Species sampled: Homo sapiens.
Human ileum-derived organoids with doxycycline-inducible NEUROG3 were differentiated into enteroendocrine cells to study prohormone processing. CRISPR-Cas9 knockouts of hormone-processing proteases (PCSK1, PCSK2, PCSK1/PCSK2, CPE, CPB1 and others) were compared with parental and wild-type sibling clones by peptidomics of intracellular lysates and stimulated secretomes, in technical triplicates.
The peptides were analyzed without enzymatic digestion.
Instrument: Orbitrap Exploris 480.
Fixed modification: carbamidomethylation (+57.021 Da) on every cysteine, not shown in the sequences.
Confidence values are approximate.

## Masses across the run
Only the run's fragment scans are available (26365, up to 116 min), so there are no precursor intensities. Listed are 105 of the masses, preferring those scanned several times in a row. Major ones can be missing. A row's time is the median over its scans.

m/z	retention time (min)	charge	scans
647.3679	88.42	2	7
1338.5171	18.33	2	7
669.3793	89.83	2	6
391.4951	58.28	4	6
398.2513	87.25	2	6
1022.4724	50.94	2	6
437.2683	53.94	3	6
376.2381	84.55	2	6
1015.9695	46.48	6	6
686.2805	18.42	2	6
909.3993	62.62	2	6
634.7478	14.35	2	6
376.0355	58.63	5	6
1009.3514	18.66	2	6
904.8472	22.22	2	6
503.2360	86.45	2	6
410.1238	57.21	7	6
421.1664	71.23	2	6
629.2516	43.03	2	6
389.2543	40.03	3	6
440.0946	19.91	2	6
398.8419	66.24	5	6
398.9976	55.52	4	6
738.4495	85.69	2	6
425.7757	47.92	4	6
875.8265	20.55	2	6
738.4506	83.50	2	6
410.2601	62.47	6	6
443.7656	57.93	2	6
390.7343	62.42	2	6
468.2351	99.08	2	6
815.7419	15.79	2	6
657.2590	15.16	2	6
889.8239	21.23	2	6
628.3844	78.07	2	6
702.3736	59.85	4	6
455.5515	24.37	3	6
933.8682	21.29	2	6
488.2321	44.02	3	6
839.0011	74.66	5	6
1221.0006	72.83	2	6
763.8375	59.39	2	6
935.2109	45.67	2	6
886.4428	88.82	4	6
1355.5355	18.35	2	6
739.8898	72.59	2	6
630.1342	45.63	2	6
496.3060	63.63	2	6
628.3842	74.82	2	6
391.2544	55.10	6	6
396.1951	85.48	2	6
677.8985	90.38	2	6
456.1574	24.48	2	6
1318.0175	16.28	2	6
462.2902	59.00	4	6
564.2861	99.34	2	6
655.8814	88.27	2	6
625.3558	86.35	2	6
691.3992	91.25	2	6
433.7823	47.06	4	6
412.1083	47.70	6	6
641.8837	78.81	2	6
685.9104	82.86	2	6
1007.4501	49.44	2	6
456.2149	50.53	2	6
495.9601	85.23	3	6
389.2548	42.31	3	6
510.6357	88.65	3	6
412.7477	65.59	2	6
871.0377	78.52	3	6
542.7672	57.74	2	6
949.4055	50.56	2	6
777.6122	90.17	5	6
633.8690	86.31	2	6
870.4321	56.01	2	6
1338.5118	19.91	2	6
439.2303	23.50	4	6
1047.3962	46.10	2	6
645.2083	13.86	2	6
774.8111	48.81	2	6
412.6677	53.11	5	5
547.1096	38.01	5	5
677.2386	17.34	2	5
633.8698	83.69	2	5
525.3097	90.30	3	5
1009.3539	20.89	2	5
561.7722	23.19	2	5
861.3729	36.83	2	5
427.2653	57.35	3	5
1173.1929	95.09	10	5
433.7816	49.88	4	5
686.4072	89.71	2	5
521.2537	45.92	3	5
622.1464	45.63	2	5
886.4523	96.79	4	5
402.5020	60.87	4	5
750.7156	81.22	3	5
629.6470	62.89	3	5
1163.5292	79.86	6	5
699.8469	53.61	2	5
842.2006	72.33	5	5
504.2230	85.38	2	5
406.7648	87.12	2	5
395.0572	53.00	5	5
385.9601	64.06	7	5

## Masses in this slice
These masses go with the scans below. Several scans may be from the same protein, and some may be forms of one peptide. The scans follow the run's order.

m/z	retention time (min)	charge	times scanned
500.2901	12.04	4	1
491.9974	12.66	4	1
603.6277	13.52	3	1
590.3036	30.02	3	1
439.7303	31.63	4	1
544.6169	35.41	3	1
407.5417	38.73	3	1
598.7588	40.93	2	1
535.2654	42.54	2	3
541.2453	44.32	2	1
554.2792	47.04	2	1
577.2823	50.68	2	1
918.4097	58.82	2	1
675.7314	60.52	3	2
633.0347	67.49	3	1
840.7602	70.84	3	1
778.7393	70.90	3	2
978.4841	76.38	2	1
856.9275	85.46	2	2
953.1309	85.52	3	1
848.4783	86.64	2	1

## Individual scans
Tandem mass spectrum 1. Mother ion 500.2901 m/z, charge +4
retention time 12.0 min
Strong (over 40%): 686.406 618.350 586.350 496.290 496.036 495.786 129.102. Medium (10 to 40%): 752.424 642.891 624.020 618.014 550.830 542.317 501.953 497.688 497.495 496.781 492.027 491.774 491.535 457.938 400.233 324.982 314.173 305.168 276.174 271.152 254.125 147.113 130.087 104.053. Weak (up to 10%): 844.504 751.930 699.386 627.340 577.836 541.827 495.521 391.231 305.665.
Fragment matches:
ion	m/z
p-NH3 4+ 13C	496.290
p-NH3 4+	496.036
y1-H2O	129.102
y12 2+	686.406
b16 3+ 13C	618.350
y10 2+	586.350
p-H2O 4+	495.786
b16 3+	618.014
b5-H2O 2+	305.168
y11 2+	642.891
y9-NH3 2+	542.317
y1	147.113
b5 2+	314.173
b2	271.152
y1-NH3	130.087
y9 2+	550.830
Imm-M	104.053
b2-NH3	254.125
y12 3+	457.938
KDR internal	400.233
b5	627.340
y13 2+	751.930
y10 3+	391.231
y7	844.504
b12 2+	699.386
y9-H2O 2+	541.827
Assignment: NRPKMSLAQKKDRVAQK, probability 99%

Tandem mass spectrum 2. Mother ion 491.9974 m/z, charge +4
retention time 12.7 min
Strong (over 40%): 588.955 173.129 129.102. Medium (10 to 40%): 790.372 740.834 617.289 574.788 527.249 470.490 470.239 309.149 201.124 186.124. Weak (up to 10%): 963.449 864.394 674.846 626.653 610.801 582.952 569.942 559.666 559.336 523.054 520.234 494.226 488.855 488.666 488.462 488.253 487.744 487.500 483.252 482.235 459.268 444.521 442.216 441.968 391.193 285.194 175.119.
Fragment matches:
ion	m/z
y15 3+	588.955
a2	173.129
y5	617.289
y5 2+	309.149
y13 2+	790.372
GK internal	186.124
y13 3+	527.249
y12 2+	740.834
y16 4+ 13C	470.490
b2	201.124
y16 4+	470.239
y12 3+	494.226
p-NH3 4+	487.744
y15 4+	441.968
y14 3+	569.942
y15 4+ 13C	442.216
y3	391.193
b12 2+	674.846
p-H2O 4+	487.500
y1	175.119
y4	520.234
GKV internal	285.194
b11 2+	610.801
y16 3+	626.653
Assignment: SLGKVGTRCCTKPESER, probability 99%

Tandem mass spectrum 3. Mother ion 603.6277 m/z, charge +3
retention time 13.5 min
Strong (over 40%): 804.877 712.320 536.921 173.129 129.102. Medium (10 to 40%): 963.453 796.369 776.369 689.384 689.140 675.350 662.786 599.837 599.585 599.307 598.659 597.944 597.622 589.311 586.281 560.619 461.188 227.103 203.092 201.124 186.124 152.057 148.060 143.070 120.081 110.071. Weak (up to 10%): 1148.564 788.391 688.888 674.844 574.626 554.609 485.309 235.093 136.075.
Against scan 2, this peptide measures about 156.10 Da lighter. Shared peaks include scan 2's b2 and b12 2+. Shifted by that mass, divided by the ion's charge: scan 2's y3 to 235.093 (y2 here), y5 to 461.188 (y4 here), y12 2+ to 662.786 (y11 2+ here), y13 2+ to 712.320 (y12 2+ here), y15 3+ to 536.921 (y14 3+ here).
Fragment matches:
ion	m/z
y14 2+	804.877
a2	173.129
y12 2+	712.320
y14 3+	536.921
y11 2+	662.786
y4	461.188
GK internal	186.124
b2	201.124
p-H2O 3+	597.622
PE internal	227.103
b12 2+ 13C	675.350
y13 2+	776.369
y1	148.060
y14-NH3 2+	796.369
b5	485.309
b12 2+	674.844
y2	235.093
Assignment: SLGKVGTRCCTKPESE, probability 90%

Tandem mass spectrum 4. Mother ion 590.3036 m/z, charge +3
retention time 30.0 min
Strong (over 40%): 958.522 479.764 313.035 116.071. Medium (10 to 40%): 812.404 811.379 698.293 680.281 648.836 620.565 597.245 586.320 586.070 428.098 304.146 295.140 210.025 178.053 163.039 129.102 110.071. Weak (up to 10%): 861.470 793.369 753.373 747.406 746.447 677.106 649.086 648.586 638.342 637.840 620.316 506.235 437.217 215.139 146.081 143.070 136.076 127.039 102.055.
Fragment matches:
ion	m/z
y8	958.522
y8 2+	479.764
b6	698.293
b6-H2O	680.281
y1-H2O	129.102
b7	811.379
Imm-H	110.071
b5	597.245
y7	861.470
y6	746.447
b4	437.217
Imm-E	102.055
b7-H2O	793.369
Assignment: HADICTLPDTEKQIK, probability 90%

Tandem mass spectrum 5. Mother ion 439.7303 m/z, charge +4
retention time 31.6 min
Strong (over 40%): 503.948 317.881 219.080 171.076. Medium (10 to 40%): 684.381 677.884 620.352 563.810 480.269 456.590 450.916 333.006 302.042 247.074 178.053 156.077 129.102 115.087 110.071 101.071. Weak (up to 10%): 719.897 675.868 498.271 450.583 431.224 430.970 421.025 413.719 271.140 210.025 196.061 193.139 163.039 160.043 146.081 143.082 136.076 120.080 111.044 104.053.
Fragment matches:
ion	m/z
y13 3+	503.948
a2	219.080
y12 3+	480.269
y1	156.077
y10 2+	620.352
y9 2+	563.810
y11 2+	684.381
Imm-H	110.071
y11 3+	456.590
Imm-Q	101.071
b2	247.074
AA-CO internal	115.087
Imm-M	104.053
AA internal	143.082
y11-NH3 2+	675.868
y12 2+	719.897
AAQ internal	271.140
Assignment: DMAAQITKRKWEAAH, probability 90%

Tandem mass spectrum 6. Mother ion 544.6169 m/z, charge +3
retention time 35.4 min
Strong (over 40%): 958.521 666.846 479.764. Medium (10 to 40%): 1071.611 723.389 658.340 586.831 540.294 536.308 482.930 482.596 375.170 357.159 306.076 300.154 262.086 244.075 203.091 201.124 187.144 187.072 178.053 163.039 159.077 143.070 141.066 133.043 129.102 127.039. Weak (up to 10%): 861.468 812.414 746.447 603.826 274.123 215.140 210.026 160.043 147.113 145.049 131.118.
Compared with scan 4, the neutral mass is about 137.06 Da lighter. Recurring here: that scan's y6, y7, y8 and y8 2+. Shifted by that mass: that scan's b4 to 300.154 (b3 here).
Fragment matches:
ion	m/z
y8	958.521
y11 2+	666.846
y8 2+	479.764
y10 2+	586.831
y1-H2O	129.102
b2	187.072
y9 2+	536.308
ICT-H2O internal	357.159
y12 2+	723.389
CT internal	262.086
TL-CO internal	187.144
CT-H2O internal	244.075
y12 3+ 13C	482.930
a2	159.077
y12 3+	482.596
y9	1071.611
Imm-C(cam)	133.043
ICT internal	375.170
b3	300.154
y6	746.447
y1	147.113
y7	861.468
TL internal	215.140
IC internal	274.123
Assignment: ADICTLPDTEKQIK, probability 99%

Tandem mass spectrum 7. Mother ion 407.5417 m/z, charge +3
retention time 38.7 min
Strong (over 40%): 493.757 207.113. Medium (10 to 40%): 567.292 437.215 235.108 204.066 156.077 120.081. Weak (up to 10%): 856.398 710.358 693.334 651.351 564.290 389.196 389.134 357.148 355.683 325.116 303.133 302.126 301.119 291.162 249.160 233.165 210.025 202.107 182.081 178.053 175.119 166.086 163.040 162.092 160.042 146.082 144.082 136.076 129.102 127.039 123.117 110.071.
Fragment matches:
ion	m/z
y7 2+	493.757
a2	207.113
y6 2+	437.215
Imm-F	120.081
y8 2+	567.292
b2	235.108
Imm-Y	136.076
y5-NH3	693.334
y1	175.119
y4 2+	291.162
y5 2+	355.683
y4-NH3	564.290
y6-NH3	856.398
y5	710.358
Assignment: SFLYEYSRR, probability 99%

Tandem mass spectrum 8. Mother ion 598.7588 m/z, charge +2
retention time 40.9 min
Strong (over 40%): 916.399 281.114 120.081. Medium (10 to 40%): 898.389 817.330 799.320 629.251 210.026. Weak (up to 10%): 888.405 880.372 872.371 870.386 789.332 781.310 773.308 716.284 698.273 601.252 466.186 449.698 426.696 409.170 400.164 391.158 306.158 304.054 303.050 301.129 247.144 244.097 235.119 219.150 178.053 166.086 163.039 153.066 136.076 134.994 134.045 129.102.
Fragment matches:
ion	m/z
Imm-F	120.081
y2	281.114
b8	916.399
b7-H2O	799.320
b8-H2O	898.389
b7	817.330
b5	629.251
b7-H2O 2+	400.164
a8	888.405
b2	235.119
b6	716.284
Imm-Y	136.076
b8-H2O 2+	449.698
b4	466.186
y1	134.045
b3	306.158
b6-H2O	698.273
VF internal	247.144
VF-CO internal	219.150
a7	789.332
a5	601.252
b7 2+	409.170
Assignment: PHACYSTVFD, probability 99%

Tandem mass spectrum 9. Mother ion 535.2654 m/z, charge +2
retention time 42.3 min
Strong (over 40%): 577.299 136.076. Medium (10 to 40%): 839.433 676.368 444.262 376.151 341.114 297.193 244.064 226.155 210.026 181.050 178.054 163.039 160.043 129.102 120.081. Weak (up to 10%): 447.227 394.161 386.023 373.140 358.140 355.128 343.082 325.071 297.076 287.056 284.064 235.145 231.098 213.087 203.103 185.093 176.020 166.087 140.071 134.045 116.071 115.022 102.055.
Fragment matches:
ion	m/z
y5	577.299
Imm-Y	136.076
PK internal	226.155
b3-H2O	376.151
y6	676.368
Imm-F	120.081
PKA internal	297.193
y7	839.433
PKAF internal	444.262
b2-H2O	213.087
a2	203.103
b2	231.098
y1	134.045
b3	394.161
a1	102.055
Assignment: ETYVPKAFD, probability 99%

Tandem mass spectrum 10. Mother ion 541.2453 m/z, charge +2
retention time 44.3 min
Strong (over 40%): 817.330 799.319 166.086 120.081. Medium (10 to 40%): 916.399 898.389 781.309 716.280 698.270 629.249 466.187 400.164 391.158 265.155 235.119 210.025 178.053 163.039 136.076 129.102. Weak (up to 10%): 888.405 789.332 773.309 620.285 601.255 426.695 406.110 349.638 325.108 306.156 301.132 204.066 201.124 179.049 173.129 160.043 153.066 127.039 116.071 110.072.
Relative to scan 8, this peptide measures about 115.03 Da lighter. Recurring here: that scan's b2, b3, b4, b5, b6, b7 and b8. Moved by the same mass: that scan's y2 to 166.086 (y1 here).
Fragment matches:
ion	m/z
y1	166.086
b7-H2O	799.319
Imm-F	120.081
b7	817.330
b5	629.249
b8	916.399
Imm-Y	136.076
b8-H2O	898.389
y2	265.155
b7-H2O 2+	400.164
b2	235.119
b4	466.187
b6	716.280
b6-H2O	698.270
a7	789.332
TV-CO internal	173.129
a8	888.405
a5	601.255
TV internal	201.124
b3	306.156
Imm-H	110.072
b6-H2O 2+	349.638
Assignment: PHACYSTVF, probability 99%

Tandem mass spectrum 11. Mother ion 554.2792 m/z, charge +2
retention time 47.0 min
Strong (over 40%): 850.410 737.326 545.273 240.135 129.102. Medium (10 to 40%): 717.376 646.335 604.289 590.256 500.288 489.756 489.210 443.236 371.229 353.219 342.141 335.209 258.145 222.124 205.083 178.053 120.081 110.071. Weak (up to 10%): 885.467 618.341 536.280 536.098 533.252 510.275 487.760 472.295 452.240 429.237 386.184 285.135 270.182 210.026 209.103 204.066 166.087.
Fragment matches:
ion	m/z
b2-H2O	240.135
y7	850.410
y6	737.326
p-H2O 2+	545.273
y5	590.256
y3	342.141
Imm-H	110.071
b3	371.229
b3-H2O	353.219
y4	489.210
y8 2+	489.756
b7-H2O 2+	443.236
b2	258.145
b4-H2O	500.288
y2	205.083
Imm-F	120.081
TFH internal	386.184
FTFH internal	533.252
FH internal	285.135
b7 2+	452.240
b8 2+	487.760
b7-H2O	885.467
HA internal	209.103
Assignment: EKLFTFHAD, probability 99%

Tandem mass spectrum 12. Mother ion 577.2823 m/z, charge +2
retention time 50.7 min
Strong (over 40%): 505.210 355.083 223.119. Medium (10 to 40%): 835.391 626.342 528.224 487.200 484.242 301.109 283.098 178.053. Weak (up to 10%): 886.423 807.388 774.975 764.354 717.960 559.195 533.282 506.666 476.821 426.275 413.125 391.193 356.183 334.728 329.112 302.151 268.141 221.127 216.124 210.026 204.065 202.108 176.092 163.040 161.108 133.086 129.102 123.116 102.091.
Fragment matches:
ion	m/z
y5	626.342
b4	528.224
b7-NH3	835.391
y2	302.151
y7	886.423
b2	268.141
b6 2+	391.193
b6-NH3	764.354
Assignment: [-17.0265]-QRMEPRAPW, probability 99%

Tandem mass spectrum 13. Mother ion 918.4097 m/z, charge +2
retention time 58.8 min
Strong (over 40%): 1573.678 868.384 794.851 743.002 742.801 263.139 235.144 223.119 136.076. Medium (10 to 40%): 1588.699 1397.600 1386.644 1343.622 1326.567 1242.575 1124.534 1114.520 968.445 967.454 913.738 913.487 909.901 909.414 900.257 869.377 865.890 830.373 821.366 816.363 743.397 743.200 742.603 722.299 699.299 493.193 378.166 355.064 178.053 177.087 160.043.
Fragment matches:
ion	m/z
a2	235.144
Imm-Y	136.076
y14	1573.678
y8	868.384
b2	263.139
b13 2+	794.851
y10	1114.520
b14 2+	830.373
b9	1124.534
y9	967.454
b7	869.377
y11	1242.575
y12	1343.622
b3	378.166
b15 2+	865.890
p-H2O 2+	909.414
b4	493.193
b8	968.445
y2	177.087
b13	1588.699
b11	1386.644
p-NH3 2+	909.901
b6	722.299
b14-H2O 2+	821.366
Assignment: YVDDTQFVRFDSDAAS, probability 99%

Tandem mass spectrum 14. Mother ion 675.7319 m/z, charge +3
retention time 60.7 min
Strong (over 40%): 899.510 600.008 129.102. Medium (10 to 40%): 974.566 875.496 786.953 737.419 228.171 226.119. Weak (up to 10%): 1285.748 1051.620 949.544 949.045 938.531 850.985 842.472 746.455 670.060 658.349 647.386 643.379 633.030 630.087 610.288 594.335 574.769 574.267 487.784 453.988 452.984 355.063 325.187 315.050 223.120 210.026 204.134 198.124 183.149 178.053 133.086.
Fragment matches:
ion	m/z
y17 3+	600.008
y17 2+	899.510
y1-H2O	129.102
y15 2+	786.953
PQ internal	226.119
y8	875.496
y14 2+	737.419
b2	228.171
y9	974.566
y12	1285.748
y7	746.455
VPQ internal	325.187
y12 2+	643.379
y16 2+	850.985
y6	647.386
b10	1051.620
y18 2+ 13C	949.544
b9	938.531
y2	204.134
y18 3+	633.030
y9 2+	487.784
y18 2+	949.045
p-NH3 3+	670.060
PQ-CO internal	198.124
y16-NH3 2+	842.472
Assignment: KVPQVSTPTLVEVSRSLGK, probability 99%

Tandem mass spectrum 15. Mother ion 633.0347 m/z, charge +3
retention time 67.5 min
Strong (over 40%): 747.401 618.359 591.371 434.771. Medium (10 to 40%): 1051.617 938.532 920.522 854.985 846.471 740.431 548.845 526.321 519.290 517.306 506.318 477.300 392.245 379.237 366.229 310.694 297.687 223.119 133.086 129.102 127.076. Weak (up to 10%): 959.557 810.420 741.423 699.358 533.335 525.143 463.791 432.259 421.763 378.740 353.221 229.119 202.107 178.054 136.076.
Against scan 14, this peptide measures about 128.09 Da lighter. The peaks in common include that scan's b9 and b10. Shifted by that mass: scan 14's y6 to 519.290 (y5 here), y7 to 618.359 (y6 here), y8 to 747.401 (y7 here), y9 to 846.471 (y8 here).
Fragment matches:
ion	m/z
y7	747.401
y6	618.359
y8	846.471
b10	1051.617
y5	519.290
b9	938.532
b9-H2O	920.522
b7	740.431
b16 2+	854.985
b10-H2O 2+	517.306
VE internal	229.119
y4	432.259
y9	959.557
Assignment: KVPQVSTPTLVEVSRSLG, probability 90%

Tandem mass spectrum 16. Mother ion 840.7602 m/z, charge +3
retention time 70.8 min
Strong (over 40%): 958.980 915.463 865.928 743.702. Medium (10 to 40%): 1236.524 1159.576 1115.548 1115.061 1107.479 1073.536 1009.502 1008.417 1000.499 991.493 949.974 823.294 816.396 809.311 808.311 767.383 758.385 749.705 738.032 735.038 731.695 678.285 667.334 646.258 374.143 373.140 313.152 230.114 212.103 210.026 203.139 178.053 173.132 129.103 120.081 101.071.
Fragment matches:
ion	m/z
b17 2+	915.463
b16 2+	865.928
b18 2+	958.980
y2	203.139
TQ-H2O internal	212.103
b19 2+	1009.502
b22 2+	1159.576
b20 2+	1073.536
b21-NH3 2+	1115.548
b19-H2O 2+	1000.499
Imm-Q	101.071
b18-H2O 2+	949.974
b10	1107.479
b9	1008.417
b21-H2O 2+	1115.061
Imm-F	120.081
b15 2+	816.396
TQ internal	230.114
b11	1236.524
Assignment: ADDKEACFAVEGPKLVVSTQTALA, probability 90%

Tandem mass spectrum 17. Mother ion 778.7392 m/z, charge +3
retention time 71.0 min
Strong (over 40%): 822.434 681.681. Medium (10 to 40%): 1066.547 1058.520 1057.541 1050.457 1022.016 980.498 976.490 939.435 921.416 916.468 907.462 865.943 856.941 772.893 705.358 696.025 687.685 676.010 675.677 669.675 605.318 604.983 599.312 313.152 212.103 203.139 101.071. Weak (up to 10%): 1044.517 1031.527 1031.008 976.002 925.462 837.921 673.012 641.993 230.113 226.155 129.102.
Compared with scan 16, the neutral mass is about 186.06 Da lighter. Shared peaks include scan 16's y2. Shifted by that mass, divided by the ion's charge: scan 16's b10 to 921.416 (b8 here), b11 to 1050.457 (b9 here), b16 2+ to 772.893 (b14 2+ here), b17 2+ to 822.434 (b15 2+ here), b18 2+ to 865.943 (b16 2+ here).
Fragment matches:
ion	m/z
b15 2+	822.434
y2	203.139
b16 2+	865.943
b17 2+	916.468
b14 2+	772.893
TQ-H2O internal	212.103
b20 2+	1066.547
b18 2+	980.498
b19-H2O 2+	1022.016
b8	921.416
Imm-Q	101.071
b17-H2O 2+	907.462
b16-H2O 2+	856.941
b9	1050.457
b20-H2O 2+	1057.541
PK internal	226.155
TQ internal	230.113
Assignment: DKEACFAVEGPKLVVSTQTALA, probability 90%

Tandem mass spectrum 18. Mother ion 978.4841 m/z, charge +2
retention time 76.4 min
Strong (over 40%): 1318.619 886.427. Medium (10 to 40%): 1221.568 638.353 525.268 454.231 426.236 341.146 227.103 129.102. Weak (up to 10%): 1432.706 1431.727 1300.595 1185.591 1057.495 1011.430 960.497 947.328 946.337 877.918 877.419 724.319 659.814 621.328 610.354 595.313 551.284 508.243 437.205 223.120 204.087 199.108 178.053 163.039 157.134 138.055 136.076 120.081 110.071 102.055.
Fragment matches:
ion	m/z
y12	1318.619
y16 2+	886.427
IPEN internal	454.231
PEN internal	341.146
b6	638.353
b5	525.268
PE internal	227.103
y11	1221.568
y12 2+	659.814
b6-NH3	621.328
a2	157.134
b5-NH3	508.243
Imm-F	120.081
PE-CO internal	199.108
y9	1011.430
y6	724.319
a6	610.354
y16-NH3 2+	877.918
PPLTAD internal	595.313
PENLP internal	551.284
Imm-E	102.055
y16-H2O 2+	877.419
Assignment: AIPENLPPLTADFAEDKD, probability 90%

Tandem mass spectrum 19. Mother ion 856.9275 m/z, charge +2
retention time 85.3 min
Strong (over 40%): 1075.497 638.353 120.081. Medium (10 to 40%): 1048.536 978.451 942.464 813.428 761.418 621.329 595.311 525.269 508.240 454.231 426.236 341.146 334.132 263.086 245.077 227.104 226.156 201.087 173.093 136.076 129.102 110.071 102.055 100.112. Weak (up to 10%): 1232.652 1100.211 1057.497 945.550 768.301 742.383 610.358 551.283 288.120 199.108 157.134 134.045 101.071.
Relative to scan 18, the neutral mass is about 243.11 Da lighter. The peaks in common include scan 18's b5 and b6. Shifted by that mass: scan 18's y9 to 768.301 (y7 here), y11 to 978.451 (y9 here), y12 to 1075.497 (y10 here).
Fragment matches:
ion	m/z
y10	1075.497
Imm-F	120.081
b6	638.353
y2-H2O	245.077
IPEN internal	454.231
b5	525.269
PPLTAD internal	595.311
PEN internal	341.146
AE internal	201.087
Imm-E	102.055
PE internal	227.104
b6-NH3	621.329
b5-NH3	508.240
y2	263.086
TA internal	173.093
y9	978.451
b12	1232.652
a2	157.134
TAD internal	288.120
b9	945.550
a6	610.358
y10-H2O	1057.497
PE-CO internal	199.108
y1	134.045
PENLP internal	551.283
y7	768.301
Assignment: AIPENLPPLTADFAED, probability 90%

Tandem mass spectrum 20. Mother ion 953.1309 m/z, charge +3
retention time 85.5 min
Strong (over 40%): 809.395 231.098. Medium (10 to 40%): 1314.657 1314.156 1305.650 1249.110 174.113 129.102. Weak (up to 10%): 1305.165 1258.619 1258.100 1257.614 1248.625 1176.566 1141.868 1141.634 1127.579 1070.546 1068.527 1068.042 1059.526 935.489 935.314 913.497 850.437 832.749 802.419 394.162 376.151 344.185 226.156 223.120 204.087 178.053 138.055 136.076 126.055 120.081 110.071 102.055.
Fragment matches:
ion	m/z
b2	231.098
b22 2+ 13C	1314.657
b22 2+	1314.156
b22-NH3 2+	1305.650
b21-NH3 2+	1249.110
b22-H2O 2+	1305.165
a1	102.055
Imm-Y	136.076
Imm-F	120.081
b3	394.162
b21 2+	1257.614
b3-H2O	376.151
Imm-H	110.071
PK internal	226.156
y3	344.185
Assignment: ETYVPKAFDEKLFTFHADICTLPD, probability 60%

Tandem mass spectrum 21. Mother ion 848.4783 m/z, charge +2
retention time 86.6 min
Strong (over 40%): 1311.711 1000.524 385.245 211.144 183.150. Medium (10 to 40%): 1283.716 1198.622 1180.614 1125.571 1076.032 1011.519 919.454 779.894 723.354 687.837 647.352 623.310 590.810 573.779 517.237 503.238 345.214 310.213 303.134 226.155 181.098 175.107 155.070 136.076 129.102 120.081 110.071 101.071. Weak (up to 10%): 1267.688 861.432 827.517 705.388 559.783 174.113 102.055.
Fragment matches:
ion	m/z
b11	1311.711
y4	385.245
b8	1000.524
a11	1283.716
PIV internal	310.213
b11-H2O 2+	647.352
b10-H2O 2+	590.810
b10	1198.622
y2	175.107
b10-H2O	1180.614
Imm-Q	101.071
Imm-E	102.055
Assignment: LRWELSSQPTIPIVG, probability 90%

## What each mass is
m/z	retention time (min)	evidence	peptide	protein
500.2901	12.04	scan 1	NRPKMSLAQKKDRVAQK	RPL5
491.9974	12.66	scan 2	SLGKVGTRCCTKPESER	ALB of Bos taurus, a contaminant
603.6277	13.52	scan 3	SLGKVGTRCCTKPESE	ALB of Bos taurus, a contaminant
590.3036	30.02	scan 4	HADICTLPDTEKQIK	ALB of Bos taurus, a contaminant
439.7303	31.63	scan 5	DMAAQITKRKWEAAH	HLA-A
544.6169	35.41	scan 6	ADICTLPDTEKQIK	ALB of Bos taurus, a contaminant
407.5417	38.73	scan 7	SFLYEYSRR	ALB of Bos taurus, a contaminant
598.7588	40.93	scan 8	PHACYSTVFD	ALB of Bos taurus, a contaminant
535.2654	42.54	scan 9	ETYVPKAFD	ALB of Bos taurus, a contaminant
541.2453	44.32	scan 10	PHACYSTVF	ALB of Bos taurus, a contaminant
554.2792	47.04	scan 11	EKLFTFHAD	ALB of Bos taurus, a contaminant
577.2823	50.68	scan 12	[-17.0265]-QRMEPRAPW	HLA-A
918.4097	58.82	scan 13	YVDDTQFVRFDSDAAS	HLA-A (or a close relative)
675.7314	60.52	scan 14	KVPQVSTPTLVEVSRSLGK	ALB of Bos taurus, a contaminant
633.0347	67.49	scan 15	KVPQVSTPTLVEVSRSLG	ALB of Bos taurus, a contaminant
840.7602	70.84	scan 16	ADDKEACFAVEGPKLVVSTQTALA	ALB of Bos taurus, a contaminant
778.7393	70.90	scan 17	DKEACFAVEGPKLVVSTQTALA	ALB of Bos taurus, a contaminant
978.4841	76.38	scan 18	AIPENLPPLTADFAEDKD	ALB of Bos taurus, a contaminant
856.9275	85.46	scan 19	AIPENLPPLTADFAED	ALB of Bos taurus, a contaminant
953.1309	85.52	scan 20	ETYVPKAFDEKLFTFHADICTLPD (uncertain)	ALB of Bos taurus, a contaminant, if the peptide is right
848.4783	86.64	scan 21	LRWELSSQPTIPIVG	HLA-A

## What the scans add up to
- Scans 2, 3, 4, 6, 7, 8, 9, 10, 11, 14, 15, 16, 17, 18 and 19: 15 peptides of Albumin (ALB, P02769, Bos taurus), a common contaminant. These scans cover residues 320-337, 352-360, 389-398, 437-468, 518-547 and 584-607 of its 607 residues. Scan 20 may belong here too.
- Scans 5, 12, 13 and 21: 4 peptides of HLA class I histocompatibility antigen, A alpha chain (HLA-A, P04439). These scans cover residues 51-75, 161-175 and 296-310 of its 365 residues. 1 of the peptides could also come from a close relative.